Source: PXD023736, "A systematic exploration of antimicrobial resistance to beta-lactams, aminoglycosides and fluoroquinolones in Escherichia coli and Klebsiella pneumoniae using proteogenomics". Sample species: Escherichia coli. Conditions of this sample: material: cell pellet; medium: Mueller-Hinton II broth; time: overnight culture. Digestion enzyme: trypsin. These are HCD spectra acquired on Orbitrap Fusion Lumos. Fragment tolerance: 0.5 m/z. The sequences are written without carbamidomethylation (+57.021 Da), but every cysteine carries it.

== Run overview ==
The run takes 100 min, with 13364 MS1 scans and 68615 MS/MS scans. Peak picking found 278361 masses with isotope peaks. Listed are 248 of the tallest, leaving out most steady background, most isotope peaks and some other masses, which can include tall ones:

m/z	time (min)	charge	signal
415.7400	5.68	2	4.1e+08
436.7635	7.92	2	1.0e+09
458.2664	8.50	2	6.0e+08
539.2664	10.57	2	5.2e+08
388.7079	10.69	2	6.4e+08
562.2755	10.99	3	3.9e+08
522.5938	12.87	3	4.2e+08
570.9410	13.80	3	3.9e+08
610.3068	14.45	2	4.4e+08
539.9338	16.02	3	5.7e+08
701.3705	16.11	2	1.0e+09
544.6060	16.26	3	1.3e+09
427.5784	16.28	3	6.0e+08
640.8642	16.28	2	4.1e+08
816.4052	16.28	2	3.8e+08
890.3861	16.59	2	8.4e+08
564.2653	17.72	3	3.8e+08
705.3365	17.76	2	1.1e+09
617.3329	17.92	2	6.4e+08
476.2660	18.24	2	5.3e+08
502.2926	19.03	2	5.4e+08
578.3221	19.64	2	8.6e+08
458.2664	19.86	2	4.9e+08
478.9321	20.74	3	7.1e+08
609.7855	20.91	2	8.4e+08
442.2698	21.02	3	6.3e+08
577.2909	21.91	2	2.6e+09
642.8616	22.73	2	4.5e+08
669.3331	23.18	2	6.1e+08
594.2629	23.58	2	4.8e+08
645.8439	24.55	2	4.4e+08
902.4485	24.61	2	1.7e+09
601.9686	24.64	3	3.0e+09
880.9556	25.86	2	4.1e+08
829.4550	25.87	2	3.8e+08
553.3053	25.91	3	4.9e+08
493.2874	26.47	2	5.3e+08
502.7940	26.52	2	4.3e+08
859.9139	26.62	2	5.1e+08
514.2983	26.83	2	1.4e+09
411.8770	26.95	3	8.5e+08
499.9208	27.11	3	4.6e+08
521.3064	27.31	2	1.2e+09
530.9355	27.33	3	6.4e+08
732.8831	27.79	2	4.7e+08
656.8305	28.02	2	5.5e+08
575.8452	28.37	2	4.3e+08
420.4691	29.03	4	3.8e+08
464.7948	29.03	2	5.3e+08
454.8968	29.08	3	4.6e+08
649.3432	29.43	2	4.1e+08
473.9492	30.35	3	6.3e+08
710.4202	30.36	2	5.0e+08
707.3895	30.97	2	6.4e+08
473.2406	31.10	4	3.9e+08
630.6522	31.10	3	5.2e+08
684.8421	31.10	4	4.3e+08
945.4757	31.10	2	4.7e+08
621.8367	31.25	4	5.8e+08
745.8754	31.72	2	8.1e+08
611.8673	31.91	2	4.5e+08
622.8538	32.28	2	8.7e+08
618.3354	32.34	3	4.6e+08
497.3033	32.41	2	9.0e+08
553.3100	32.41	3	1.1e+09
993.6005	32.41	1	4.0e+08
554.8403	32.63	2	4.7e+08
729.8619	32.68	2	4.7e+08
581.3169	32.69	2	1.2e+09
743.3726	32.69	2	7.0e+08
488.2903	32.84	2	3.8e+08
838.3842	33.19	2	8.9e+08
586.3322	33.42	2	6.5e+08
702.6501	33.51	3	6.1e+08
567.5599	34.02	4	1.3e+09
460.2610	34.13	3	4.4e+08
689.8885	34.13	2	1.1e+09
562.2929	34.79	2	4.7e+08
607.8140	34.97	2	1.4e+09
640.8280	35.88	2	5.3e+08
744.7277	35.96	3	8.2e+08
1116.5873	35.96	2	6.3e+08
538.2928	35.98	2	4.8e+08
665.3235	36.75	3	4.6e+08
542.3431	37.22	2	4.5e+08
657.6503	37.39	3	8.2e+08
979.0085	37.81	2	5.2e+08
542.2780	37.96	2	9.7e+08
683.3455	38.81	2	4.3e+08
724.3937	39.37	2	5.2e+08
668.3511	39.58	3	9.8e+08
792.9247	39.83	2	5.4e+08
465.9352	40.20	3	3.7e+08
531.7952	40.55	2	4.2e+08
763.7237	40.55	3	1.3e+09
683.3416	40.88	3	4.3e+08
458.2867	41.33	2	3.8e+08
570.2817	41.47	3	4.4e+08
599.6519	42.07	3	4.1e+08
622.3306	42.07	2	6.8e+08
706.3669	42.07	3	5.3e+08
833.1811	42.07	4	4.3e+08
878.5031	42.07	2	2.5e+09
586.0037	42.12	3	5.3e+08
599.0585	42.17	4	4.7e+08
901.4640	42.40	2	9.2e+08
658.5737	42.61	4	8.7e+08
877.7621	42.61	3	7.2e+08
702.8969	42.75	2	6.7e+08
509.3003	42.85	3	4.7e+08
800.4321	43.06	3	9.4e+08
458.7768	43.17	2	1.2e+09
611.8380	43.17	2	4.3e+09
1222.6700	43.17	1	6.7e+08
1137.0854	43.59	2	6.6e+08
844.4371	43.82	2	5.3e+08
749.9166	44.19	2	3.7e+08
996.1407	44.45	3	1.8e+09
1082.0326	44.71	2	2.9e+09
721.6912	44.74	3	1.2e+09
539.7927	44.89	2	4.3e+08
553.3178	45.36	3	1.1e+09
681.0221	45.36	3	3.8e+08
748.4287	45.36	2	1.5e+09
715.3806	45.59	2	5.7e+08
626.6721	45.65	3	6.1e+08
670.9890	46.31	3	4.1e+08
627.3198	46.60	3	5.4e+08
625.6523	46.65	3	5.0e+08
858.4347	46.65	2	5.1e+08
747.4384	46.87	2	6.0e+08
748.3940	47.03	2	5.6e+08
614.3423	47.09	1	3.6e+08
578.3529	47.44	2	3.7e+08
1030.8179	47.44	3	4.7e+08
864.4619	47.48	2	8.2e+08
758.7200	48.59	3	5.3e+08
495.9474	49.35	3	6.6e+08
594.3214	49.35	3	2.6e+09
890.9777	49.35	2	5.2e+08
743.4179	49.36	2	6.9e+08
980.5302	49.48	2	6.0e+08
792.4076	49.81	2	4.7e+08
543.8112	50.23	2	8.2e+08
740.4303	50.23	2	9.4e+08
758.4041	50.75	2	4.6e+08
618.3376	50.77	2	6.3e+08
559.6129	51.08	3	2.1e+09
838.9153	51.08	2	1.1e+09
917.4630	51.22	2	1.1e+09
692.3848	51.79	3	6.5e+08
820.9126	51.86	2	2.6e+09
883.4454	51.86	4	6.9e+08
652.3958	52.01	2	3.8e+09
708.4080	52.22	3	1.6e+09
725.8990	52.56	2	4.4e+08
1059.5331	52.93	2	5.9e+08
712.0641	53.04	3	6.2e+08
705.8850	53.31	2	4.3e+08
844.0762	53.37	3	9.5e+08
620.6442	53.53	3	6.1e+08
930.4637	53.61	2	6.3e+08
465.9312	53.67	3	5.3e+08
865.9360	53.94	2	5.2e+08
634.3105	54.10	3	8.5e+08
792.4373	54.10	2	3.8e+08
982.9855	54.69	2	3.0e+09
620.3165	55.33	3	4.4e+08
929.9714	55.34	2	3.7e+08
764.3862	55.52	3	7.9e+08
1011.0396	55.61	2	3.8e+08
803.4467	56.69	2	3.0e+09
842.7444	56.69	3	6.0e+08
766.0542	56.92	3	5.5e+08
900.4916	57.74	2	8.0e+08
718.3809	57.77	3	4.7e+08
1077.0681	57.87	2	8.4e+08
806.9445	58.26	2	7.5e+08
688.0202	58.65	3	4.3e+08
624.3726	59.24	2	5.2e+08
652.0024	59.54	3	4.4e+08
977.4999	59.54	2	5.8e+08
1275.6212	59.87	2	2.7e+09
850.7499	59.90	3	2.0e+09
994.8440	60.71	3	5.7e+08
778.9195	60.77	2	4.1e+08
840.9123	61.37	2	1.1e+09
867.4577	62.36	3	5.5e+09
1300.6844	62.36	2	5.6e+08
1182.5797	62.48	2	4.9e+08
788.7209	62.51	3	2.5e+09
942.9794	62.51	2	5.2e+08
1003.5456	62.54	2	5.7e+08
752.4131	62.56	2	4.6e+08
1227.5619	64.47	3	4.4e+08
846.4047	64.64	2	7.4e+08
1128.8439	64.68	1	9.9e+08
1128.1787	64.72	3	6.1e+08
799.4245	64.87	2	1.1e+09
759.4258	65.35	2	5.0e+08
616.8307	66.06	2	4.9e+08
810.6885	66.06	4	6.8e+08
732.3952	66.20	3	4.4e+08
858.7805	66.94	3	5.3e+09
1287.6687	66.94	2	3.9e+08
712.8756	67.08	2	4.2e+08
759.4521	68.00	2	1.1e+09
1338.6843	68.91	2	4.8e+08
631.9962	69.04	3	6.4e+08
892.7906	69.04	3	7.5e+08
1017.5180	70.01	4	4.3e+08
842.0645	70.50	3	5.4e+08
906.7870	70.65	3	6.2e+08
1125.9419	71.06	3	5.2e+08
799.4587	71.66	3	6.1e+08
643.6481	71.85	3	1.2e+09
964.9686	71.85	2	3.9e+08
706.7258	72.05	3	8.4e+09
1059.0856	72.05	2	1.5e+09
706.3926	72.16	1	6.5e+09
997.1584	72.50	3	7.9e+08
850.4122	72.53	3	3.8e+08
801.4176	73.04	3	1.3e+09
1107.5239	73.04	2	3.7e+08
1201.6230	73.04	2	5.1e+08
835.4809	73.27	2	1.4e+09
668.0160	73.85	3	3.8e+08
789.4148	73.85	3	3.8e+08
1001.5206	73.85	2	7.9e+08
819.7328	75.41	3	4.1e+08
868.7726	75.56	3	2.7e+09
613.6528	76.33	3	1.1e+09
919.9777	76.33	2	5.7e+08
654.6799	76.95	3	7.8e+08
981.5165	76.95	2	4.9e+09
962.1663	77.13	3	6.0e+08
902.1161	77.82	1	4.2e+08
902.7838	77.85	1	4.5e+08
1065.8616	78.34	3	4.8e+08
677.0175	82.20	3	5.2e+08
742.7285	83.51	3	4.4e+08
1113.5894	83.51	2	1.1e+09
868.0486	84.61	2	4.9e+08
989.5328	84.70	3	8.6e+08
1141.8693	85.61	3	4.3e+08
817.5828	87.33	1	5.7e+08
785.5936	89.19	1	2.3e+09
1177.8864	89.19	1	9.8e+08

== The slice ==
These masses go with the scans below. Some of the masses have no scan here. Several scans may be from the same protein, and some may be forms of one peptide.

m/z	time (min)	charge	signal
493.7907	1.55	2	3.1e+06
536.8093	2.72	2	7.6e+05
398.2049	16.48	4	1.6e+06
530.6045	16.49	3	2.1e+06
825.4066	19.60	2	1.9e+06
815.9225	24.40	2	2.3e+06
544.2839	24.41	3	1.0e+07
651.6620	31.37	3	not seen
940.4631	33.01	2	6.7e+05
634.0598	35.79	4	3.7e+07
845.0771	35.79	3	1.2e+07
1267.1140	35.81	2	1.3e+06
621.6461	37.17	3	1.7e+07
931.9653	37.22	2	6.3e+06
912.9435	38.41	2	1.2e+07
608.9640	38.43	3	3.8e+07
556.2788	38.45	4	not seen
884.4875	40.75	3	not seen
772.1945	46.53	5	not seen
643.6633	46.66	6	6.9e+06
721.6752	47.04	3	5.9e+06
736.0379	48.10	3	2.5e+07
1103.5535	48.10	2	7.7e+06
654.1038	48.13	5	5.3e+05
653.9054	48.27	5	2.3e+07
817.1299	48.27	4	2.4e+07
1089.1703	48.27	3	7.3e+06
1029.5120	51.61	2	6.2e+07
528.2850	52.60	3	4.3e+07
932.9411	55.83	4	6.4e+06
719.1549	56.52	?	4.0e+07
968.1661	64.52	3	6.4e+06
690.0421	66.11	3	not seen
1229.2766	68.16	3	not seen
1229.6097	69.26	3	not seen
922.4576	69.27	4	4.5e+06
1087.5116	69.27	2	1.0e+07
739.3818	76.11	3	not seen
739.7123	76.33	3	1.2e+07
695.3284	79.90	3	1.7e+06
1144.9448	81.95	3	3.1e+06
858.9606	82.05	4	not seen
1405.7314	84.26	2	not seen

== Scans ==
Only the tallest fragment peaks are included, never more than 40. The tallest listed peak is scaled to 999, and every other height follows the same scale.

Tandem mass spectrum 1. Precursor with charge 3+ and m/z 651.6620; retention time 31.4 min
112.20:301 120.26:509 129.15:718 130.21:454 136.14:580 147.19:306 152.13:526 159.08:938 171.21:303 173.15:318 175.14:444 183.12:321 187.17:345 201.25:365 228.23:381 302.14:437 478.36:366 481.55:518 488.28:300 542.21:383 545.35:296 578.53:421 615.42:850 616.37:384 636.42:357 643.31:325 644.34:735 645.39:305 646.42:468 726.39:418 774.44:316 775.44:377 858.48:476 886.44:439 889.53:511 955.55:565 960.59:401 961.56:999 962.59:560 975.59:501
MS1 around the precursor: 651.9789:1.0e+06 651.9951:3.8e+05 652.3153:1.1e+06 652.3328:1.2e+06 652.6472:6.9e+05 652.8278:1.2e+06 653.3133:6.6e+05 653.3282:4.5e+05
Fragment ions:
- 147.19: y(1) +K
- 545.35: y(4) +IER
- 646.42: y(5) +T
- 774.44: y(6) +Q
- 960.59: y(8) +GE
- 173.15: b(3)++ +TDK
- 129.15: y(1)-H2O
- 120.26: imm. F
- 159.08: imm. W
Peptide: TDKDSLFWGEQTIERK
Chance of being right: 90%
Source protein: Uncharacterized protein YccJ (yccJ, P0AB16)

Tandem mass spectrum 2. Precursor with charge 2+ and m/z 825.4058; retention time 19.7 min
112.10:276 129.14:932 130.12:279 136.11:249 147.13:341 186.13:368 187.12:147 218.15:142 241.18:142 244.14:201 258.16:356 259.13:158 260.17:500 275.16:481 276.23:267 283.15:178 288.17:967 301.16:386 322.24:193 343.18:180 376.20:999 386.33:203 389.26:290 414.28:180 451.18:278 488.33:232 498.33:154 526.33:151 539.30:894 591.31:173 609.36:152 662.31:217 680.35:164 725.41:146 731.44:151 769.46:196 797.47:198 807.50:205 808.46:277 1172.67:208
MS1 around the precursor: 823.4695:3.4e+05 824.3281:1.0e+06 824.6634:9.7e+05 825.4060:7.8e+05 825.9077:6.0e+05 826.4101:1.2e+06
Fragment ions:
- 147.13: y(1) +K
- 389.26: y(3) +IE
- 488.33: y(4) +V
- 731.44: y(6) +NE
- 186.13: b(2) +GK
- 301.16: b(3) +D
- 414.28: b(4) +L
- 129.14: y(1)-H2O
- 258.16: y(2)-H2O
- 283.15: b(3)-H2O
- 386.33: a(4)
Peptide: GKDLGSM[Oxidation]DVNEVIEK
Chance of being right: 99%
Source protein: Threonine--tRNA ligase (thrS, Q8XE27)

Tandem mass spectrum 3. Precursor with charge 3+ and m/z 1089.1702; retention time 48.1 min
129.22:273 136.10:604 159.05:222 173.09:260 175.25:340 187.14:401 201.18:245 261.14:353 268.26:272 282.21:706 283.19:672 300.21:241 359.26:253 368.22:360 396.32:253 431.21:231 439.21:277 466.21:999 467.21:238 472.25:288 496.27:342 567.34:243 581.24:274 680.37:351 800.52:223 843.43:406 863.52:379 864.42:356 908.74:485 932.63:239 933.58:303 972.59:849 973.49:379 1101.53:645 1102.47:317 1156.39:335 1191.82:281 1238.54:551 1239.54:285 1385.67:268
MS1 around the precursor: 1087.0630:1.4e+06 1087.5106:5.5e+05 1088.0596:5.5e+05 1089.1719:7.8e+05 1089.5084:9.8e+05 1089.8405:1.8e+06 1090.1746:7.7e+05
Fragment ions:
- 175.25: y(1) +R
- 466.21: y(3) +MC
- 581.24: y(4) +D
- 680.37: y(5) +V
- 843.43: y(6) +Y
- 1101.53: y(8) +EE
- 1238.54: y(9) +H
- 1385.67: y(10) +F
- 908.74: y(14)++
- 1156.39: y(18)++
- 1191.82: y(19)++ +A
- 187.14: b(2) +VS
- 300.21: b(3) +I
- 282.21: b(3)-H2O
- 396.32: b(4)-NH3
- 972.59: y(15)++ or y(7)
- 136.10: imm. Y
- 467.21: y(3) isotope
- 1102.47: y(8) isotope
- 1239.54: y(9) isotope
Peptide: VSILDENIAHDDKPGLYFHEEYVDMCR
Chance of being right: 99%
Source protein: Threonine--tRNA ligase (thrS, Q8XE27)

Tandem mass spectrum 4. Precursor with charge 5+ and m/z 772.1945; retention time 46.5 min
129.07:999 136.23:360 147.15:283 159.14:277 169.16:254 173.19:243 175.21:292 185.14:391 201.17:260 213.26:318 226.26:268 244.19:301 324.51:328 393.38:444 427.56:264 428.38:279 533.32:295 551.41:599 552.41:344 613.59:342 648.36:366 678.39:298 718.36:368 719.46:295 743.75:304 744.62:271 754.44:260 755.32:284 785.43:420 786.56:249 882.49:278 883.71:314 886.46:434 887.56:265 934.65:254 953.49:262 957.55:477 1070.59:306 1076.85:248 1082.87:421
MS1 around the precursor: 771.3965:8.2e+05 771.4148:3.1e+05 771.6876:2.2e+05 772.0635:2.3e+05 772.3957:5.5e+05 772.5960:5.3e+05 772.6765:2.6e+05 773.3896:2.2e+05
Fragment ions:
- 175.21: y(1) +R
- 533.32: y(4) +ETQ
- 648.36: y(5) +D
- 785.43: y(6) +H
- 393.38: y(6)++
- 886.46: y(7) +T
- 957.55: y(8) +A
- 1070.59: y(9) +L
- 678.39: y(12)++ +GEV
- 1082.87: y(19)++
- 883.71: y(24)+++
- 754.44: b(7)
- 882.49: b(8) +Q
- 953.49: b(9) +A
- 169.16: a(2)
- 786.56: y(6) isotope
- 887.56: y(7) isotope
Peptide: VPSHADFQAQQGLADKPLIDKEIGEVLATHDETQR
Chance of being right: 90%
Source protein: Nickel-binding periplasmic protein (nikA, P33590)

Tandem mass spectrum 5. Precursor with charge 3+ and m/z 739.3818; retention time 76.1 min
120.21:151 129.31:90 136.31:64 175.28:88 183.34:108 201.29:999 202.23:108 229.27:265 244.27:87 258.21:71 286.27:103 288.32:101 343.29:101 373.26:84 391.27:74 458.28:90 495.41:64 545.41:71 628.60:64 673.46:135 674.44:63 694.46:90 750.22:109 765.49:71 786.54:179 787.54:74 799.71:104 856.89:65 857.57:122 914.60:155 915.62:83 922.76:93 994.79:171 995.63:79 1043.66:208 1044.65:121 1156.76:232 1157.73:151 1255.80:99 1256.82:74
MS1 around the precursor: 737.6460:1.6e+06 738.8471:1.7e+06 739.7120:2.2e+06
Fragment ions:
- 175.28: y(1) +R
- 288.32: y(2) +I
- 545.41: y(4) +QE
- 673.46: y(5) +Q
- 786.54: y(6) +L
- 914.60: y(7) +K
- 1043.66: y(8) +E
- 1156.76: y(9) +I
- 1255.80: y(10) +V
- 628.60: y(10)++
- 750.22: y(12)++ +NE
- 799.71: y(13)++ +V
- 856.89: y(14)++ +D
- 922.76: y(15)++ +M
- 994.79: y(17)++ +GS
- 229.27: b(2) +DL
- 286.27: b(3) +G
- 373.26: b(4) +S
- 201.29: a(2)
- 258.21: a(3)
- 674.44: y(5) isotope
- 787.54: y(6) isotope
- 915.62: y(7) isotope
- 1044.65: y(8) isotope
- 1157.73: y(9) isotope
- 1256.82: y(10) isotope
Peptide: DLGSMDVNEVIEKLQQEIR
Chance of being right: 99%
Source protein: Threonine--tRNA ligase (thrS, Q8XE27)

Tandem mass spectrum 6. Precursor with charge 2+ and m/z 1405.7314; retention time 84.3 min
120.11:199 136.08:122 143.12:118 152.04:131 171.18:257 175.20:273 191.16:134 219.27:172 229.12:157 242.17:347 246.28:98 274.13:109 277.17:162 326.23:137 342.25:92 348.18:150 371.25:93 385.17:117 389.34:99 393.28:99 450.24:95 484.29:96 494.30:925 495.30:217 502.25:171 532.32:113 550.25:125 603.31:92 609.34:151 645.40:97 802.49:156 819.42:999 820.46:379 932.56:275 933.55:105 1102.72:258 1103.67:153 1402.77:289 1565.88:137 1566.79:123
Fragment ions:
- 175.20: y(1) +R
- 246.28: y(2) +A
- 393.28: y(3) +F
- 494.30: y(4) +T
- 609.34: y(5) +D
- 819.42: y(7) +PL
- 932.56: y(8) +L
- 1102.72: y(10) +GL
- 1402.77: y(13) +GNE
- 1565.88: y(14) +Y
- 171.18: b(2) +AV
- 242.17: b(3) +A
- 389.34: b(4) +F
- 229.12: y(2)-NH3
- 802.49: y(7)-NH3
- 371.25: b(4)-H2O
- 143.12: a(2)
- 120.11: imm. F
- 136.08: imm. Y
- 495.30: y(4) isotope
- 820.46: y(7) isotope
- 933.55: y(8) isotope
- 1103.67: y(10) isotope
- 1566.79: y(14) isotope
Peptide: AVAFETGDIDLLYGNEGLLPLDTFAR
Chance of being right: 90%
Source protein: Nickel-binding periplasmic protein (nikA, P33590)

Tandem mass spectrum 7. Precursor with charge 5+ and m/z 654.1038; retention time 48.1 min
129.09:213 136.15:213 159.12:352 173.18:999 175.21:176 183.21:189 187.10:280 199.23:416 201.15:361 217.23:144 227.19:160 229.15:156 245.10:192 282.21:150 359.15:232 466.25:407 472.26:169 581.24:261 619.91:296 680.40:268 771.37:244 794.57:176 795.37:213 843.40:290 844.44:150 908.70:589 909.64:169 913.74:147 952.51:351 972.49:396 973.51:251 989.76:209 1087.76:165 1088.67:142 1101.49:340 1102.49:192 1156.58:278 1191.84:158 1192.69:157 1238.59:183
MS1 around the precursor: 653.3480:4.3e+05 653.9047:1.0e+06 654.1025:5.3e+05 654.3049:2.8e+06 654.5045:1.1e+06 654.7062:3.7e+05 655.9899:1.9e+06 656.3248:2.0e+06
Fragment ions:
- 175.21: y(1) +R
- 466.25: y(3) +MC
- 581.24: y(4) +D
- 680.40: y(5) +V
- 843.40: y(6) +Y
- 972.49: y(7) +E
- 1101.49: y(8) +E
- 1238.59: y(9) +H
- 619.91: y(9)++
- 908.70: y(14)++
- 1087.76: y(17)++ +DDK
- 1191.84: y(19)++ +AH
- 913.74: y(22)+++ +ENI
- 989.76: y(24)+++ +LD
- 187.10: b(2) +VS
- 282.21: b(3)-H2O
- 159.12: a(2)
- 771.37: b(7) or y(18)+++
- 136.15: imm. Y
- 844.44: y(6) isotope
- 973.51: y(7) isotope
- 1102.49: y(8) isotope
Peptide: VSILDENIAHDDKPGLYFHEEYVDMCR via the M+1 peak
Chance of being right: 55%
Alternative assignments: VSILDEN[Deamidated]IAHDDKPGLYFHEEYVDMCR, probability 30%
Source protein: Threonine--tRNA ligase (thrS, Q8XE27)

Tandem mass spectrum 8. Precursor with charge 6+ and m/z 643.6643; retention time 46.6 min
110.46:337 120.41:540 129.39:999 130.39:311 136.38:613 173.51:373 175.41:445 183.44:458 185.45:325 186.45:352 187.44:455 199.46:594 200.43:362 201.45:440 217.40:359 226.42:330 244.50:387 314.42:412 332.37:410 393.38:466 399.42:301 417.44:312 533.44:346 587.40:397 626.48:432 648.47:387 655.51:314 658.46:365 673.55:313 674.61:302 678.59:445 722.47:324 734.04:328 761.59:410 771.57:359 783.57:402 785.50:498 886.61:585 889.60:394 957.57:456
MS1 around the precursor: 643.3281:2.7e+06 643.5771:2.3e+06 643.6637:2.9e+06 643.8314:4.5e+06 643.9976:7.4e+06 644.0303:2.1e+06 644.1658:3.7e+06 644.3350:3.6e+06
Same neutral mass as scan 4, at another charge and at about the same time. The peaks in common include scan 4's y(1), y(4), y(5), y(6), y(7) and y(8).
Fragment ions:
- 175.41: y(1) +R
- 533.44: y(4) +ETQ
- 648.47: y(5) +D
- 785.50: y(6) +H
- 886.61: y(7) +T
- 957.57: y(8) +A
- 722.47: y(19)+++
- 783.57: b(15)++
- 120.41: imm. F
Peptide: VPSHADFQAQQGLADKPLIDKEIGEVLATHDETQR
Chance of being right: 90%
Source protein: Nickel-binding periplasmic protein (nikA, P33590)

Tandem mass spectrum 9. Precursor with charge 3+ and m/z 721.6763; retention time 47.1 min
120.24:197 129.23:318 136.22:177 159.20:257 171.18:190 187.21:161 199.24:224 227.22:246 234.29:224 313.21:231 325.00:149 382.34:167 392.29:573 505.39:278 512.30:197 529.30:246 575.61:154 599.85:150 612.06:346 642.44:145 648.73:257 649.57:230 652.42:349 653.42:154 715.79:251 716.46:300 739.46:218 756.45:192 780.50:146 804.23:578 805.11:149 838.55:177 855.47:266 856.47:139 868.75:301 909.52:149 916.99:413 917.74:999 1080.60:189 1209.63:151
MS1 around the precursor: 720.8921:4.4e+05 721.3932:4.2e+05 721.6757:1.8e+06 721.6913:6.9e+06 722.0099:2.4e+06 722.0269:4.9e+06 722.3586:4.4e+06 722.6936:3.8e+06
Fragment ions:
- 325.00: y(5)++
- 382.34: y(6)++ +D
- 575.61: y(9)++ +KEE
- 804.23: y(12)++ +YFF
- 868.75: y(13)++ +E
- 916.99: y(14)++ +P
- 612.06: y(14)+++
- 313.21: b(3)-H2O
- 529.30: a(5)
- 715.79: prec-H2O+++
- 120.24: imm. F
- 136.22: imm. Y
Peptide: QSDPEYFFKEEDRLFGR
Chance of being right: 90%
Source protein: Tyrosine--tRNA ligase (tyrS, P0AGK0)

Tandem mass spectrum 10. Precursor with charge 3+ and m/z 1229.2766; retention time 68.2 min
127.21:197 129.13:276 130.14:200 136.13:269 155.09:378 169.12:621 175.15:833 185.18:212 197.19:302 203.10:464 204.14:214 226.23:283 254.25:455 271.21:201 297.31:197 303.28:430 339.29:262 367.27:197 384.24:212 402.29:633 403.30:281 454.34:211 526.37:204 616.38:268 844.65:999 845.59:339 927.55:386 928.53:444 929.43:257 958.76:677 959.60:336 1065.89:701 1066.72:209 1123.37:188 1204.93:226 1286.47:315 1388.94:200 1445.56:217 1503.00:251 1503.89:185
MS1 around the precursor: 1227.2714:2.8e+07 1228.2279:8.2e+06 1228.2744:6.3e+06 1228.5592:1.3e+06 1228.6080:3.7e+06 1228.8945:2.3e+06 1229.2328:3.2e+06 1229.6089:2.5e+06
Fragment ions:
- 175.15: y(1) +R
- 303.28: y(2) +K
- 616.38: y(5) +ALE
- 959.60: y(8) +DVE
- 958.76: y(16)++
- 1065.89: y(18)++ +VD
- 1123.37: y(19)++ +D
- 1204.93: y(20)++ +Y
- 1286.47: y(21)++ +Y
- 1445.56: y(24)++ +NGF
- 1503.00: y(25)++ +D
- 203.10: b(2) +MA
- 185.18: b(2)-H2O
- 844.65: y(7) or y(14)++
- 136.13: imm. Y
Peptide: MAIGPVIDNGFYYDVDLDRTLTQEDVEALEKR
Chance of being right: 90%
Source protein: Threonine--tRNA ligase (thrS, Q8XE27)

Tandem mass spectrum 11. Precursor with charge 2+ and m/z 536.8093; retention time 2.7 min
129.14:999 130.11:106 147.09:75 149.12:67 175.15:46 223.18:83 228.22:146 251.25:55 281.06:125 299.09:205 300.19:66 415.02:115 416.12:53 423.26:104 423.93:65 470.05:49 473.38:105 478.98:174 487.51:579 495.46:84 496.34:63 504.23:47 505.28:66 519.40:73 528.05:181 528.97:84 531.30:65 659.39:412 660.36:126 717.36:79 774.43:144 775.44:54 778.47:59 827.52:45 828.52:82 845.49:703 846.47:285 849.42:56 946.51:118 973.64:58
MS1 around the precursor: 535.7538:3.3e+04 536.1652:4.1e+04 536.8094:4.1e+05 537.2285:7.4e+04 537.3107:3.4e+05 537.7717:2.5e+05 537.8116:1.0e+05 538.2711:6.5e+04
Fragment ions:
- 147.09: y(1) +K
- 659.39: y(5)
- 774.43: y(6) +D
- 845.49: y(7) +A
- 423.26: y(7)++
- 973.64: y(8) +K
- 487.51: y(8)++
- 228.22: b(2) +VK
- 299.09: b(3) +A
- 129.14: y(1)-H2O
- 827.52: y(7)-H2O
- 828.52: y(7)-NH3
- 528.05: prec-H2O++
- 660.36: y(5) isotope
- 775.44: y(6) isotope
- 846.47: y(7) isotope
Peptide: VKADLRNEK
Chance of being right: 99%
Source protein: Threonine--tRNA ligase (thrS, Q8XE27)

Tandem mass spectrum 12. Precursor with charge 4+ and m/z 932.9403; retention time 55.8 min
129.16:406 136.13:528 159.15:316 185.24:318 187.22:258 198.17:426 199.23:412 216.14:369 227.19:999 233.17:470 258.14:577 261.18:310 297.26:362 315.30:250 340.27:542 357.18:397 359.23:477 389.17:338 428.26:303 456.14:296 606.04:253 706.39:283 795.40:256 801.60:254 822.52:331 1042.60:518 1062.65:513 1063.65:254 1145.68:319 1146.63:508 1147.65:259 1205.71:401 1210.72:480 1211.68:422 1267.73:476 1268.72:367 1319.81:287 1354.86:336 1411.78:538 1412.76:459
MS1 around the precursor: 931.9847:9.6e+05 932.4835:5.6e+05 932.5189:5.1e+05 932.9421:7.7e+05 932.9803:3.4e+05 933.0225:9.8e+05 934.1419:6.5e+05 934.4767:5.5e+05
Fragment ions: none made
Peptide: not identified

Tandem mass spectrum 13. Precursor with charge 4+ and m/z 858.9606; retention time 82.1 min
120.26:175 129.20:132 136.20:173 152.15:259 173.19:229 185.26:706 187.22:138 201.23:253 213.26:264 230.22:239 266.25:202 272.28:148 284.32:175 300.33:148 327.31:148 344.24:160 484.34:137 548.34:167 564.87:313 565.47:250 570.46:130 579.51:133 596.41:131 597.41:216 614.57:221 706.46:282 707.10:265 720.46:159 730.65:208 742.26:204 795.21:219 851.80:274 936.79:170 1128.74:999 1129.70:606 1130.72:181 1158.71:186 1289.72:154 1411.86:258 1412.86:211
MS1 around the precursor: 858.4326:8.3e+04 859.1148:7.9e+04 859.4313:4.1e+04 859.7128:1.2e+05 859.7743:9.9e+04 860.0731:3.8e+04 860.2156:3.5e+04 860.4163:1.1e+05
Fragment ions:
- 272.28: y(2) +PR
- 570.46: y(5) +GLK
- 1128.74: y(10)
- 564.87: y(10)++
- 1411.86: y(13) +PSV
- 706.46: y(13)++
- 742.26: y(14)++ +A
- 201.23: b(2) +SL
- 596.41: b(6)-H2O
- 597.41: b(6)-NH3
- 1158.71: b(11)-H2O
- 173.19: a(2)
- 614.57: b(6) or y(11)++
- 120.26: imm. F
- 136.20: imm. Y
- 1129.70: y(10) isotope
- 1412.86: y(13) isotope
Peptide: SLIDNALYGTQQVADTLFAPSVPYANLGLKPR
Chance of being right: 90%
Source protein: a variant or close relative of Nickel-binding periplasmic protein (nikA, P33590)

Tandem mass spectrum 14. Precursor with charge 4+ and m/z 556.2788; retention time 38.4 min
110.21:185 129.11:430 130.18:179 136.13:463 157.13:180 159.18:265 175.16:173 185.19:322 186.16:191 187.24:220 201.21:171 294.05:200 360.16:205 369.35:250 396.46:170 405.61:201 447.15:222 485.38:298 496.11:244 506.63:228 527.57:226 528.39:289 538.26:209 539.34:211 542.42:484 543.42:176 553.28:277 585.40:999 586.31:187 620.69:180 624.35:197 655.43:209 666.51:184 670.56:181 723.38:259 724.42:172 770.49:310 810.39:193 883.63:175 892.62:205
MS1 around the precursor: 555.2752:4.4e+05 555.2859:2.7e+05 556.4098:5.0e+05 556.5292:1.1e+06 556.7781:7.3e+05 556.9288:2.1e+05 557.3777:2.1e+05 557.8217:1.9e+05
Fragment ions:
- 485.38: y(5)
- 542.42: y(6) +G
- 655.43: y(7) +I
- 770.49: y(8) +D
- 883.63: y(9) +L
- 527.57: y(11)++ +VA
- 553.28: b(4)
- 624.35: b(5) +A
- 723.38: b(6) +V
- 810.39: b(7) +S
- 670.56: b(12)++
- 129.11: y(1)-H2O
- 201.21: y(2)-NH3
- 136.13: imm. Y
- 543.42: y(6) isotope
Peptide: HYDHAVSPM[Oxidation]DVALDIGPGLAK
Chance of being right: 99%
Source protein: Threonine--tRNA ligase (thrS, Q8XE27)

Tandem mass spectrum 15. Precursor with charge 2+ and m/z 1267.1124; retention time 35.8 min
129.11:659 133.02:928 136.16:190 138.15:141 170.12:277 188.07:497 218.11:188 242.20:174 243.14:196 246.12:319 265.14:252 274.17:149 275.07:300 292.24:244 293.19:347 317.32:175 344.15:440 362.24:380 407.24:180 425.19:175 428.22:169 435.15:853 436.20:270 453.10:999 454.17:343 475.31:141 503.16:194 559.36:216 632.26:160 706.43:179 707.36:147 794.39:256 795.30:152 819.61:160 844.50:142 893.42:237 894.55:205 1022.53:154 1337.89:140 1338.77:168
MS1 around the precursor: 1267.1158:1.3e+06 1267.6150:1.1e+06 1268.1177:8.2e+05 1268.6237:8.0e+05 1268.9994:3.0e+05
Fragment ions:
- 317.32: y(3) +GLK
- 559.36: y(5) +NQ
- 706.43: y(6) +F
- 819.61: y(7) +I
- 1337.89: y(12)
- 293.19: b(2) +EY
- 453.10: b(3) +C
- 129.11: y(1)-H2O
- 242.20: y(2)-H2O
- 243.14: y(2)-NH3
- 428.22: y(4)-NH3
- 275.07: b(2)-H2O
- 435.15: b(3)-H2O
- 265.14: a(2)
- 425.19: a(3)
- 136.16: imm. Y
- 436.20: b(3)-H2O isotope
- 454.17: b(3) isotope
Peptide: EYCIKPMNCPGHVQIFNQGLK
Chance of being right: 90%
Source protein: Threonine--tRNA ligase (thrS, Q8XE27)

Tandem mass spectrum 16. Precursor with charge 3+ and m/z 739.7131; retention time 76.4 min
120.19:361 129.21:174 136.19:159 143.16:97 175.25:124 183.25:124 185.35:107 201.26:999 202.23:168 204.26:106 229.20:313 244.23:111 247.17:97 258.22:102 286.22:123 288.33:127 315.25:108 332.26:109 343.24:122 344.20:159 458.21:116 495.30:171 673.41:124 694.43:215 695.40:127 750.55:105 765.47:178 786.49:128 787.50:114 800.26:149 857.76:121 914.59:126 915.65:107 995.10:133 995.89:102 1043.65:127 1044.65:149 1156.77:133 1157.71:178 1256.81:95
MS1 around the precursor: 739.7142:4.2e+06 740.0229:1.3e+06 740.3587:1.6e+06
Fragment ions:
- 175.25: y(1) +R
- 288.33: y(2) +I
- 673.41: y(5) +QQE
- 786.49: y(6) +L
- 914.59: y(7) +K
- 1043.65: y(8) +E
- 1156.77: y(9) +I
- 750.55: y(12)++ +N[Deamidated]EV
- 800.26: y(13)++ +V
- 857.76: y(14)++ +D
- 995.10: y(17)++ +GSM
- 229.20: b(2) +DL
- 286.22: b(3) +G
- 201.26: a(2)
- 258.22: a(3)
Peptide: DLGSMDVN[Deamidated]EVIEKLQQEIR
Chance of being right: 50%
Alternative assignments: DLGSMDVNEVIEKLQQEIR via the M+1 peak, probability 15%; DLGSMDVNEVIEKLQQ[Deamidated]EIR, probability 10%; DLGSMDVNEVIEKLQ[Deamidated]QEIR, probability 10%
Source protein: Threonine--tRNA ligase (thrS, Q8XE27)

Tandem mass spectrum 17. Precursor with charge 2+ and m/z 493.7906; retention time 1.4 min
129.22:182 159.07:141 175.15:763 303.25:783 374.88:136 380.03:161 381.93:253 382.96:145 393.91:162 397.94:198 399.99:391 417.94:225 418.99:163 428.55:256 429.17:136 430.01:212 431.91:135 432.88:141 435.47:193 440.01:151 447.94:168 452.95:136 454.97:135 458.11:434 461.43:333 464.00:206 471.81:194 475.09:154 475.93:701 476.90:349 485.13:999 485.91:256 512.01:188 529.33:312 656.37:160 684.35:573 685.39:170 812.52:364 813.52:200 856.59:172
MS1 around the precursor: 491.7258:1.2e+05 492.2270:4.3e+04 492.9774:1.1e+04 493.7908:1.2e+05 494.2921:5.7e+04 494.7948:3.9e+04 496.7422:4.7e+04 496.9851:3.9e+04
Fragment ions:
- 175.15: y(1) +R
- 303.25: y(2) +K
- 529.33: y(4) +PE
- 685.39: y(5) +R
- 393.91: y(6)++ +T
- 684.35: b(6)
- 812.52: b(7) +K
- 656.37: a(6)
- 485.13: prec-H2O++
- 813.52: b(7) isotope
Peptide: LSTRPEKR
Chance of being right: 99%
Source protein: Threonine--tRNA ligase (thrS, Q8XE27)

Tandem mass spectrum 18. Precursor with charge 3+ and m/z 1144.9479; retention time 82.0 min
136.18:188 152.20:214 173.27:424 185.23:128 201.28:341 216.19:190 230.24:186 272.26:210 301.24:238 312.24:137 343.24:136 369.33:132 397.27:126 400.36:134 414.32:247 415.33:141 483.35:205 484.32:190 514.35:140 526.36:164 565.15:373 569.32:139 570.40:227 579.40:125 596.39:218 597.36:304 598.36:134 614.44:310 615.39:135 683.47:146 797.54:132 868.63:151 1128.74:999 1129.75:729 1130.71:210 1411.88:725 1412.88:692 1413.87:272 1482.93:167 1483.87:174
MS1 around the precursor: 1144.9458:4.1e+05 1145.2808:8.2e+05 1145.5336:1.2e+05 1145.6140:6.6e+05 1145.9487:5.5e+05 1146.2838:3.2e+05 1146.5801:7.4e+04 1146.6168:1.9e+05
Same neutral mass as scan 13, at another charge and at about the same time. Recurring here: that scan's b(2), y(2), y(5), y(10), y(10)++ and y(13).
Fragment ions:
- 272.26: y(2) +PR
- 400.36: y(3) +K
- 570.40: y(5) +GL
- 683.47: y(6) +L
- 797.54: y(7) +N
- 868.63: y(8) +A
- 1128.74: y(10) +PY
- 565.15: y(10)++
- 1411.88: y(13) +PSV
- 1482.93: y(14) +A
- 201.28: b(2) +SL
- 526.36: b(5)-NH3
- 596.39: b(6)-H2O
- 597.36: b(6)-NH3
- 173.27: a(2)
- 614.44: b(6) or y(11)++
- 136.18: imm. Y
- 598.36: b(6)-NH3 isotope
- 1129.75: y(10) isotope
- 1412.88: y(13) isotope
- 1483.87: y(14) isotope
Peptide: SLIDNALYGTQQVADTLFAPSVPYANLGLKPR
Chance of being right: 90%
Source protein: a variant or close relative of Nickel-binding periplasmic protein (nikA, P33590)

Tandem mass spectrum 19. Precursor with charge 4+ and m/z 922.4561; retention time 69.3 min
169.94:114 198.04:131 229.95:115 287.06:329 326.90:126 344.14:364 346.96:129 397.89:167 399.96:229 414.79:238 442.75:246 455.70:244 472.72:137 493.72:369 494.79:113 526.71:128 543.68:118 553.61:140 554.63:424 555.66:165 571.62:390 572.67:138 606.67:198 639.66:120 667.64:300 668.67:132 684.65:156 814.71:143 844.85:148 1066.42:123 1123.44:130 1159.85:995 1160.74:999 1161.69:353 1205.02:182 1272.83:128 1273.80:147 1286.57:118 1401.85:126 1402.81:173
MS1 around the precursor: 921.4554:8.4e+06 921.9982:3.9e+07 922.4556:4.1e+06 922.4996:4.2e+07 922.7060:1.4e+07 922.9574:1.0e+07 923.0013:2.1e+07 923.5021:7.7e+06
Fragment ions:
- 1066.42: y(18)++
- 1123.44: y(19)++ +D
- 1205.02: y(20)++ +Y
- 1286.57: y(21)++ +Y
Peptide: MAIGPVIDNGFYYDVDLDRTLTQ[Deamidated]EDVEALEKR
Chance of being right: 25%
Alternative assignments: MAIGPVIDN[Deamidated]GFYYDVDLDRTLTQEDVEALEKR, probability 5%; MAIGPVIDNGFYYDVDLDRTLTQEDVEALEKR via the M+1 peak, probability 5%; MAIGPVIDNGFYYDVDLDRTLTQEDVEALEKR[Deamidated], probability 5%
Source protein: Threonine--tRNA ligase (thrS, Q8XE27), if the peptide is right

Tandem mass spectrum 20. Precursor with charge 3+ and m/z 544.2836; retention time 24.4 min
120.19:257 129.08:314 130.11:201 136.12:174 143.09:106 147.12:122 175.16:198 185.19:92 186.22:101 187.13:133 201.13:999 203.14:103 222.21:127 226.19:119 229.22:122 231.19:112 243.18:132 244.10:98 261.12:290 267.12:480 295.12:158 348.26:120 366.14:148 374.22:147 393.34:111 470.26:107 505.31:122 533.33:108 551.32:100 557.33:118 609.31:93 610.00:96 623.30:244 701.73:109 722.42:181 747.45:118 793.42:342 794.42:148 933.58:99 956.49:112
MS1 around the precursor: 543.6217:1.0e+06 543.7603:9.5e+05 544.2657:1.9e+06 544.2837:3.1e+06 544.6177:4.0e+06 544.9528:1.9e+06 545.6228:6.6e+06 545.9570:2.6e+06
Fragment ions:
- 147.12: y(1) +K
- 261.12: y(2) +N
- 374.22: y(3) +I
- 505.31: y(4) +M
- 747.45: y(6) +NQ
- 933.58: y(8) +SV
- 609.31: y(10)++ +HF
- 229.22: b(2) +DI
- 551.32: b(5) +GKH
- 393.34: b(7)++ +FS
- 129.08: y(1)-H2O
- 243.18: y(2)-H2O
- 533.33: b(5)-H2O
- 267.12: b(5)-H2O++
- 201.13: a(2)
- 120.19: imm. F
Peptide: DIGKHFSVNQMINK
Chance of being right: 99%
Source protein: Tyrosine--tRNA ligase (tyrS, P0AGK0)

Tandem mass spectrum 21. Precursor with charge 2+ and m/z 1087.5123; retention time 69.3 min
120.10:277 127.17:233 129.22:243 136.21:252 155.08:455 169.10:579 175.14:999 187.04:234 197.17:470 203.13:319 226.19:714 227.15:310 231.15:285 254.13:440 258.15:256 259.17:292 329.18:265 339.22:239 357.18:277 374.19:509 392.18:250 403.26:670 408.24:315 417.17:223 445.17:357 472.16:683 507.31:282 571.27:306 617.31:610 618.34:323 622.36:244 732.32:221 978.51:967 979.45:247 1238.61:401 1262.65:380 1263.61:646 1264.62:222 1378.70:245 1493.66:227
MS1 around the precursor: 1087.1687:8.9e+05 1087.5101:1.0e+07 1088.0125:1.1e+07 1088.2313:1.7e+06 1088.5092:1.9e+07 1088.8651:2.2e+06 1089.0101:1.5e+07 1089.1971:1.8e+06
Fragment ions: none made
Peptide: not identified

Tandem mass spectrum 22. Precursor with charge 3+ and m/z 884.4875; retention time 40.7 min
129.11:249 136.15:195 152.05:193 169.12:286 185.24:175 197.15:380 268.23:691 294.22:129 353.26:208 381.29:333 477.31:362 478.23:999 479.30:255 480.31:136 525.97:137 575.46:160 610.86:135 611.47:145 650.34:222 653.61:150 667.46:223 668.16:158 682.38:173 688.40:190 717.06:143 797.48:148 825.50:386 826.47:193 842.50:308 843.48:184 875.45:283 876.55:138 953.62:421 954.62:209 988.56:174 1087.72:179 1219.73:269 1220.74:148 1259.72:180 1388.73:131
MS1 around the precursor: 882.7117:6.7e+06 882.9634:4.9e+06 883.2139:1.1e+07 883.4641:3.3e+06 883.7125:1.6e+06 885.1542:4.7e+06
Fragment ions:
- 294.22: y(2) +FK
- 381.29: y(3) +S
- 478.23: y(4) +P
- 650.34: y(6) +GD
- 876.55: y(8) +LI
- 1219.73: y(13)
- 688.40: b(6)
- 825.50: b(7) +H
- 953.62: b(8) +K
- 477.31: b(8)++
- 525.97: b(9)++ +P
- 575.46: b(10)++ +V
- 667.46: b(12)++ +AL
- 717.06: b(13)++ +V
- 797.48: a(7)
- 129.11: a(1) or y(1)-H2O
- 1087.72: b(22)++ or y(11)-H2O
- 479.30: y(4) isotope
- 826.47: b(7) isotope
- 954.62: b(8) isotope
Peptide: RFQQAGHKPVALVGGATGLIGDPSFK
Chance of being right: 99%
Source protein: Tyrosine--tRNA ligase (tyrS, P0AGK0)

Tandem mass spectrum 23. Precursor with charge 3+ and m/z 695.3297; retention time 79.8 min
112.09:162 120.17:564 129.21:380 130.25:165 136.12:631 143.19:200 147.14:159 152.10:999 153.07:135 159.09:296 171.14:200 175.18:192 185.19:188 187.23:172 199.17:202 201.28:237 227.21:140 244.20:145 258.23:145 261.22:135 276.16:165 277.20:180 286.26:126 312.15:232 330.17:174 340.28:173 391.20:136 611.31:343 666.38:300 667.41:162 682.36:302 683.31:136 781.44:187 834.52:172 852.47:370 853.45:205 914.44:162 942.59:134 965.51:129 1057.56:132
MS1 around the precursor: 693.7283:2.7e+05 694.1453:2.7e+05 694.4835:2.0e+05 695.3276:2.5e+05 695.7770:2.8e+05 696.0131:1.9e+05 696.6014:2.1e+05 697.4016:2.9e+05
Fragment ions:
- 147.14: y(1) +K
- 276.16: y(2) +E
- 391.20: y(3) +D
- 611.31: y(5) +GY
- 682.36: y(6) +A
- 781.44: y(7) +V
- 1057.56: y(9) +FE
- 201.28: b(4)++
- 914.44: b(9)
- 129.21: y(1)-H2O
- 258.23: y(2)-H2O
- 199.17: b(2)-H2O
- 286.26: b(3)-H2O
- 120.17: imm. F
- 136.12: imm. Y
- 683.31: y(6) isotope
Peptide: N[Deamidated]TSPEIAEAIFEVAGYDEK
Chance of being right: 80%
Source protein: Uncharacterized protein YccJ (yccJ, P0AB16), if the peptide is right

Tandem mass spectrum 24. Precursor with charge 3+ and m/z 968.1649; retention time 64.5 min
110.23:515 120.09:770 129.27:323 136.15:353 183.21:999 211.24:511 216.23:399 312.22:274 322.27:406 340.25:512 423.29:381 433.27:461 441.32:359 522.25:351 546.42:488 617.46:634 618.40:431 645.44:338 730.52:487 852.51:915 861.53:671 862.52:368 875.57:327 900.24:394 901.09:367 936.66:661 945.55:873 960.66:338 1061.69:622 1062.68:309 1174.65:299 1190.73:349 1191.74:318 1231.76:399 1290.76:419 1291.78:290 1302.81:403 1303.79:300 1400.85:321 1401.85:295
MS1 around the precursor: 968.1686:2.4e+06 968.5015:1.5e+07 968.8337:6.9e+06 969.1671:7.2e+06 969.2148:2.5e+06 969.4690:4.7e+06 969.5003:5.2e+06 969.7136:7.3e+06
Fragment ions:
- 433.27: y(4)
- 546.42: y(5) +L
- 617.46: y(6) +A
- 730.52: y(7) +L
- 861.53: y(8) +M
- 960.66: y(9) +V
- 1061.69: y(10) +T
- 1190.73: y(11) +E
- 1303.79: y(12) +I
- 1400.85: y(13) +P
- 645.44: b(6)
- 945.55: b(8) +YH
- 1174.65: b(10) +TQ
- 129.27: y(1)-H2O
- 110.23: imm. H
- 120.09: imm. F
- 136.15: imm. Y
- 862.52: y(8) isotope
- 1062.68: y(10) isotope
- 1191.74: y(11) isotope
- 1401.85: y(13) isotope
Peptide: FSQNPAYHTQLSQPIETVMLALNTAK
Chance of being right: 99%
Source protein: Nickel-binding periplasmic protein (nikA, P33590)

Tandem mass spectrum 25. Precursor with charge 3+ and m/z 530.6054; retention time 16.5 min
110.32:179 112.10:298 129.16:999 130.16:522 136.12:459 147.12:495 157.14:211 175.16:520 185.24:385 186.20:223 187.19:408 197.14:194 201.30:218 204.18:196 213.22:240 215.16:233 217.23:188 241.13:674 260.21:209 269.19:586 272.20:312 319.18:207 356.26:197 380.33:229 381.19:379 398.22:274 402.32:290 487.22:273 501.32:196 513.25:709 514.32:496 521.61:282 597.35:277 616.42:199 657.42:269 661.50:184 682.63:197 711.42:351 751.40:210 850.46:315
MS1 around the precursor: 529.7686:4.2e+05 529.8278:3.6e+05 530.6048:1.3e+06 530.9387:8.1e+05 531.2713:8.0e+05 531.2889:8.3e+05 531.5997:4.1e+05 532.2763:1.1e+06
Fragment ions:
- 147.12: y(1) +K
- 260.21: y(2) +I
- 751.40: y(6)
- 661.50: y(11)++
- 487.22: y(12)+++ +H
- 269.19: b(2) +MH
- 398.22: b(3) +E
- 711.42: b(6) +LAE
- 356.26: b(6)++
- 616.42: b(10)++
- 129.16: y(1)-H2O
- 380.33: b(3)-H2O
- 241.13: a(2)
- 110.32: imm. H
- 136.12: imm. Y
Peptide: MHELAEKNYDVIK
Chance of being right: 99%
Source protein: Threonine--tRNA ligase (thrS, Q8XE27)

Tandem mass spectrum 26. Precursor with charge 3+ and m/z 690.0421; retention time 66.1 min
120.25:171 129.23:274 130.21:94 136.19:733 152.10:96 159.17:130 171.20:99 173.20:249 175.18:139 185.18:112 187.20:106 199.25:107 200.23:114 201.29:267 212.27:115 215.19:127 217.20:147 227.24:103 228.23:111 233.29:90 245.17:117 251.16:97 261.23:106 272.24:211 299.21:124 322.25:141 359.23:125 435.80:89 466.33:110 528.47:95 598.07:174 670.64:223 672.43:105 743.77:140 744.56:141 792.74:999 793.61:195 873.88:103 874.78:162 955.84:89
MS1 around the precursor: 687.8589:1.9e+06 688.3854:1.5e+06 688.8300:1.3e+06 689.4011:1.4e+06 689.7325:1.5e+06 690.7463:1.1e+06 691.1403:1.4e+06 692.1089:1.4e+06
Fragment ions:
- 175.18: y(1) +R
- 672.43: y(5)
- 670.64: y(11)++
- 792.74: y(13)++ +PF
- 955.84: y(15)++ +YY
- 159.17: b(2) +SA
- 598.07: b(10)-H2O++
- 322.25: y(2) or b(3)
- 873.88: b(15)++ or y(14)++
- 120.25: imm. F
- 136.19: imm. Y
Peptide: SAYYPFLQELALPRPFR
Chance of being right: 98%
Source protein: Nickel-binding periplasmic protein (nikA, P33590)

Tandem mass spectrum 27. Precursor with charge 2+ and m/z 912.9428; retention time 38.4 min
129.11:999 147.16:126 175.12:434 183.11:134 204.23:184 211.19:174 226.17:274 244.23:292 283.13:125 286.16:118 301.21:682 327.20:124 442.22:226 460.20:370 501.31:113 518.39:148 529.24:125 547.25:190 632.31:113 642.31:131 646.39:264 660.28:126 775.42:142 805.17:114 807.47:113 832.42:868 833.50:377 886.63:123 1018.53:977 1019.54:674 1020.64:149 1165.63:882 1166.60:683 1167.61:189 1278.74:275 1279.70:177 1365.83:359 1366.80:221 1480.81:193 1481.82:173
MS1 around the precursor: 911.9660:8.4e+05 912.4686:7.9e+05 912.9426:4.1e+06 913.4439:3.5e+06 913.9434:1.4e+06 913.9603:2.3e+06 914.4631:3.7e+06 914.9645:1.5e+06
Against scan 1, the neutral mass is about 128.09 Da lighter. Moved by the same mass: scan 1's y(5) to 518.39 (y(4) here), y(6) to 646.39 (y(5) here), y(8) to 832.42 (y(7) here).
Fragment ions:
- 175.12: y(1) +R
- 518.39: y(4) +TIE
- 646.39: y(5) +Q
- 775.42: y(6) +E
- 832.42: y(7) +G
- 1018.53: y(8) +W
- 1165.63: y(9) +F
- 1278.74: y(10) +L
- 1365.83: y(11) +S
- 1480.81: y(12) +D
- 805.17: y(13)++ +K
- 460.20: b(4)
- 547.25: b(5) +S
- 660.28: b(6) +L
- 807.47: b(7) +F
- 286.16: y(2)-H2O
- 501.31: y(4)-NH3
- 327.20: b(3)-H2O
- 442.22: b(4)-H2O
- 529.24: b(5)-H2O
- 642.31: b(6)-H2O
- 632.31: a(6)
- 833.50: y(7) isotope
- 1019.54: y(8) isotope
- 1166.60: y(9) isotope
- 1279.70: y(10) isotope
- 1366.80: y(11) isotope
- 1481.82: y(12) isotope
Peptide: TDKDSLFWGEQTIER
Chance of being right: 99%
Source protein: Uncharacterized protein YccJ (yccJ, P0AB16)

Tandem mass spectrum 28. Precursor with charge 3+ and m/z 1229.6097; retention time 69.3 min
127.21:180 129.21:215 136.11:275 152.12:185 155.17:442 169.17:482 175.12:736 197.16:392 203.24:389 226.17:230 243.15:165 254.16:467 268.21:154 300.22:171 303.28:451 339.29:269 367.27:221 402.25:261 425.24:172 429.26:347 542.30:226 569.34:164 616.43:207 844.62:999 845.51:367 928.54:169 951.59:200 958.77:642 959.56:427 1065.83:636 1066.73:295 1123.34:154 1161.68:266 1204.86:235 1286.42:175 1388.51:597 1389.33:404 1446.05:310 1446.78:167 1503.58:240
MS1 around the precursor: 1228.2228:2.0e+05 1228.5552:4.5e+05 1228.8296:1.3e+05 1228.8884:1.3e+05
Fragment ions:
- 303.28: y(2) +KR
- 152.12: y(2)++
- 616.43: y(5) +ALE
- 844.62: y(7) +VE
- 958.77: y(16)++
- 1065.83: y(18)++ +VD
- 1123.34: y(19)++ +D
- 1204.86: y(20)++ +Y
- 1286.42: y(21)++ +Y
- 1388.51: y(23)++ +GF
- 203.24: b(2) +MA
- 569.34: b(6)
- 951.59: b(10)-NH3
- 175.12: y(1) or a(2)
- 136.11: imm. Y
- 845.51: y(7) isotope
Peptide: MAIGPVIDNGFYYDVDLDRTLTQEDVEALEKR via the M+1 peak
Chance of being right: 40%
Alternative assignments: MAIGPVIDN[Deamidated]GFYYDVDLDRTLTQEDVEALEKR, probability 40%; MAIGPVIDNGFYYDVDLDRTLTQ[Deamidated]EDVEALEKR, probability 5%
Source protein: Threonine--tRNA ligase (thrS, Q8XE27)

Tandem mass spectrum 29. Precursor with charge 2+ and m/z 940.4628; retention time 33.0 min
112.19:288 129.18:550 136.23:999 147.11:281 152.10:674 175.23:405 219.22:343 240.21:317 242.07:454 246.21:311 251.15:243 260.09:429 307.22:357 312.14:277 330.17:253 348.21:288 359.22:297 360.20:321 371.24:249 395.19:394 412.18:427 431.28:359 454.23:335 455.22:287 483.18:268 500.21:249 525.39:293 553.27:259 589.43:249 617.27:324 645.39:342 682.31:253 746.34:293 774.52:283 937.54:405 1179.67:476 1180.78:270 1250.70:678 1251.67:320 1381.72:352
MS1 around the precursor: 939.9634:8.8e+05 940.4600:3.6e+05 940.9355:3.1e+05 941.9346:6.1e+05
Fragment ions:
- 147.11: y(1) +K
- 246.21: y(2) +V
- 359.22: y(3) +L
- 553.27: y(10)++
- 219.22: b(2) +M[Oxidation]A
- 348.21: b(3) +E
- 589.43: b(5) +KI
- 129.18: y(1)-H2O
- 330.17: b(3)-H2O
Peptide: M[Oxidation]AEKIWEEGSDEVLVK via the M+1 peak
Chance of being right: 85%
Source protein: Uncharacterized protein YccJ (yccJ, P0AB16)

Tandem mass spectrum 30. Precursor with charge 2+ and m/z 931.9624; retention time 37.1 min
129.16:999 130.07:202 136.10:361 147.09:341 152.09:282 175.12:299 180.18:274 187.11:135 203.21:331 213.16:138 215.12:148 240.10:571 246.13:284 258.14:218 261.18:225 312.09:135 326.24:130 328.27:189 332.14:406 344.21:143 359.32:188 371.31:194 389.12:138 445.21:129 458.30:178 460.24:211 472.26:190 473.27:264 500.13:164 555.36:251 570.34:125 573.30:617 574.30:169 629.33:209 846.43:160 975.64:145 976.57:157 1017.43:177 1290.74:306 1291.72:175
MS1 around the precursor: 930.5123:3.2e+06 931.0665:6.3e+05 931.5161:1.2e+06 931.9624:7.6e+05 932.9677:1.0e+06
Fragment ions:
- 147.09: y(1) +K
- 246.13: y(2) +V
- 359.32: y(3) +L
- 458.30: y(4) +V
- 846.43: y(8)
- 975.64: y(9) +E
- 1290.74: y(11) +WE
- 203.21: b(2) +MA
- 332.14: b(3) +E
- 460.24: b(4) +K
- 573.30: b(5) +I
- 1017.43: b(8) +WEE
- 129.16: y(1)-H2O
- 570.34: y(5)-NH3
- 555.36: b(5)-H2O
- 175.12: a(2)
- 574.30: b(5) isotope
- 1291.72: y(11) isotope
Peptide: MAEKIWEEGSDEVLVK
Chance of being right: 99%
Source protein: Uncharacterized protein YccJ (yccJ, P0AB16)

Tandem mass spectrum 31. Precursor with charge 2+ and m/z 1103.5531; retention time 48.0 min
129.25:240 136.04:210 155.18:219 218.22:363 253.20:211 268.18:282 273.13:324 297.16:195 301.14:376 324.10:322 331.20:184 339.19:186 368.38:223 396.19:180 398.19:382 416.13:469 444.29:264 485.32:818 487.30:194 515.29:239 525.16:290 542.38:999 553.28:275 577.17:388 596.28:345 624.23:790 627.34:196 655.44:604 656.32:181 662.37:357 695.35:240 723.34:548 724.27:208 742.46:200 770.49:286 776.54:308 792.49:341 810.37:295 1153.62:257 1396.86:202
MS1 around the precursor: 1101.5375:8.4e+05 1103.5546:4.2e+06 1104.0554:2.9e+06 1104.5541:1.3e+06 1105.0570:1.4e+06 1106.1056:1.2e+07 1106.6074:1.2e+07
Relative to scan 14, the neutral mass is about 15.99 Da lighter. The peaks in common include that scan's b(4), b(5), b(6), b(7), y(5), y(6), y(7) and y(8). Shifted by that mass, divided by the ion's charge: scan 14's b(12)++ to 662.37.
Fragment ions:
- 218.22: y(2) +AK
- 331.20: y(3) +L
- 485.32: y(5) +PG
- 542.38: y(6) +G
- 655.44: y(7) +I
- 770.49: y(8) +D
- 1396.86: y(14)
- 742.46: y(15)++ +S
- 301.14: b(2) +HY
- 416.13: b(3) +D
- 553.28: b(4) +H
- 624.23: b(5) +A
- 723.34: b(6) +V
- 810.37: b(7) +S
- 1153.62: b(10) +PMD
- 577.17: b(10)++
- 662.37: b(12)++ +VA
- 776.54: b(14)++ +LD
- 398.19: b(3)-H2O
- 273.13: a(2)
- 525.16: a(4)
- 596.28: a(5)
- 695.35: a(6)
- 136.04: imm. Y
- 656.32: y(7) isotope
- 724.27: b(6) isotope
Peptide: HYDHAVSPMDVALDIGPGLAK
Chance of being right: 99%
Source protein: Threonine--tRNA ligase (thrS, Q8XE27)

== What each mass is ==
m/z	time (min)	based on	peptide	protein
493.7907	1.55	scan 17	LSTRPEKR	thrS
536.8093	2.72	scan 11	VKADLRNEK	thrS
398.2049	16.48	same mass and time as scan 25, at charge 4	MHELAEKNYDVIK	thrS
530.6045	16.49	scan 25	MHELAEKNYDVIK	thrS
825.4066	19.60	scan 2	GKDLGSM[Oxidation]DVNEVIEK	thrS
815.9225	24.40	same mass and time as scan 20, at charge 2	DIGKHFSVNQMINK	tyrS
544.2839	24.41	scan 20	DIGKHFSVNQMINK	tyrS
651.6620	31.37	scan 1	TDKDSLFWGEQTIERK	yccJ
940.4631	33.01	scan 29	M[Oxidation]AEKIWEEGSDEVLVK via the M+1 peak	yccJ
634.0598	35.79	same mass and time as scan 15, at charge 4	EYCIKPMNCPGHVQIFNQGLK	thrS
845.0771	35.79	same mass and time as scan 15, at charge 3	EYCIKPMNCPGHVQIFNQGLK	thrS
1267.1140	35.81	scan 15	EYCIKPMNCPGHVQIFNQGLK	thrS
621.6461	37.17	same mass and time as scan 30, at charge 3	MAEKIWEEGSDEVLVK	yccJ
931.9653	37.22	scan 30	MAEKIWEEGSDEVLVK	yccJ
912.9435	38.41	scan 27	TDKDSLFWGEQTIER	yccJ
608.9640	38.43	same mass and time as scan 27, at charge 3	TDKDSLFWGEQTIER	yccJ
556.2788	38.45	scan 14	HYDHAVSPM[Oxidation]DVALDIGPGLAK	thrS
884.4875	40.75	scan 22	RFQQAGHKPVALVGGATGLIGDPSFK	tyrS
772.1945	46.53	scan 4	VPSHADFQAQQGLADKPLIDKEIGEVLATHDETQR	nikA
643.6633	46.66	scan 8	VPSHADFQAQQGLADKPLIDKEIGEVLATHDETQR	nikA
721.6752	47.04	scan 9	QSDPEYFFKEEDRLFGR	tyrS
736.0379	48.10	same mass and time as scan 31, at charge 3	HYDHAVSPMDVALDIGPGLAK	thrS
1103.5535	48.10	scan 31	HYDHAVSPMDVALDIGPGLAK	thrS
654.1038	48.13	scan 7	VSILDENIAHDDKPGLYFHEEYVDMCR via the M+1 peak (modification uncertain)	thrS
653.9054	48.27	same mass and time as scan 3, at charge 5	VSILDENIAHDDKPGLYFHEEYVDMCR	thrS
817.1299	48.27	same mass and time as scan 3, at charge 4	VSILDENIAHDDKPGLYFHEEYVDMCR	thrS
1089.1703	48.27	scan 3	VSILDENIAHDDKPGLYFHEEYVDMCR	thrS
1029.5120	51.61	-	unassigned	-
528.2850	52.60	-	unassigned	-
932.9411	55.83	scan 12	unassigned	-
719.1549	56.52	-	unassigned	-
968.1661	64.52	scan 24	FSQNPAYHTQLSQPIETVMLALNTAK	nikA
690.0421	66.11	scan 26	SAYYPFLQELALPRPFR	nikA
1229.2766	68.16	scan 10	MAIGPVIDNGFYYDVDLDRTLTQEDVEALEKR	thrS
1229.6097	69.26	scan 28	MAIGPVIDNGFYYDVDLDRTLTQEDVEALEKR via the M+1 peak (modification uncertain)	thrS
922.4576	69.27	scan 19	MAIGPVIDNGFYYDVDLDRTLTQ[Deamidated]EDVEALEKR (only a guess)	thrS, if the peptide is right
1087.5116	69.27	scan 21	unassigned	-
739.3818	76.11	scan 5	DLGSMDVNEVIEKLQQEIR	thrS
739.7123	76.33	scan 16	DLGSMDVN[Deamidated]EVIEKLQQEIR (modification uncertain)	thrS
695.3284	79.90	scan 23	N[Deamidated]TSPEIAEAIFEVAGYDEK (uncertain)	yccJ, if the peptide is right
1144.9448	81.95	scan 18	SLIDNALYGTQQVADTLFAPSVPYANLGLKPR	a variant or close relative of nikA
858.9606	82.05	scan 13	SLIDNALYGTQQVADTLFAPSVPYANLGLKPR	a variant or close relative of nikA
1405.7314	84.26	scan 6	AVAFETGDIDLLYGNEGLLPLDTFAR	nikA

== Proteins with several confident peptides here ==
- Scans 1, 27, 29 and 30: 3 peptides of Uncharacterized protein YccJ (yccJ, P0AB16). These scans cover residues 38-53 and 58-73 of its 75 residues. Scan 23 may belong here too.
- Scans 2, 3, 5, 7, 10, 11, 14, 15, 16, 17, 25, 28 and 31: 9 peptides of Threonine--tRNA ligase (thrS, Q8XE27). These scans cover residues 13-33, 92-136, 157-183, 326-346, 420-427, 569-577 and 613-633 of its 642 residues. Scan 19 may belong here too.
- Scans 4, 6, 8, 13, 18, 24 and 26: 5 peptides of Nickel-binding periplasmic protein (nikA, P33590) or of its close relatives.
- Scans 9, 20 and 22: 3 peptides of Tyrosine--tRNA ligase (tyrS, P0AGK0). These scans cover residues 60-85, 141-154 and 391-407 of its 424 residues.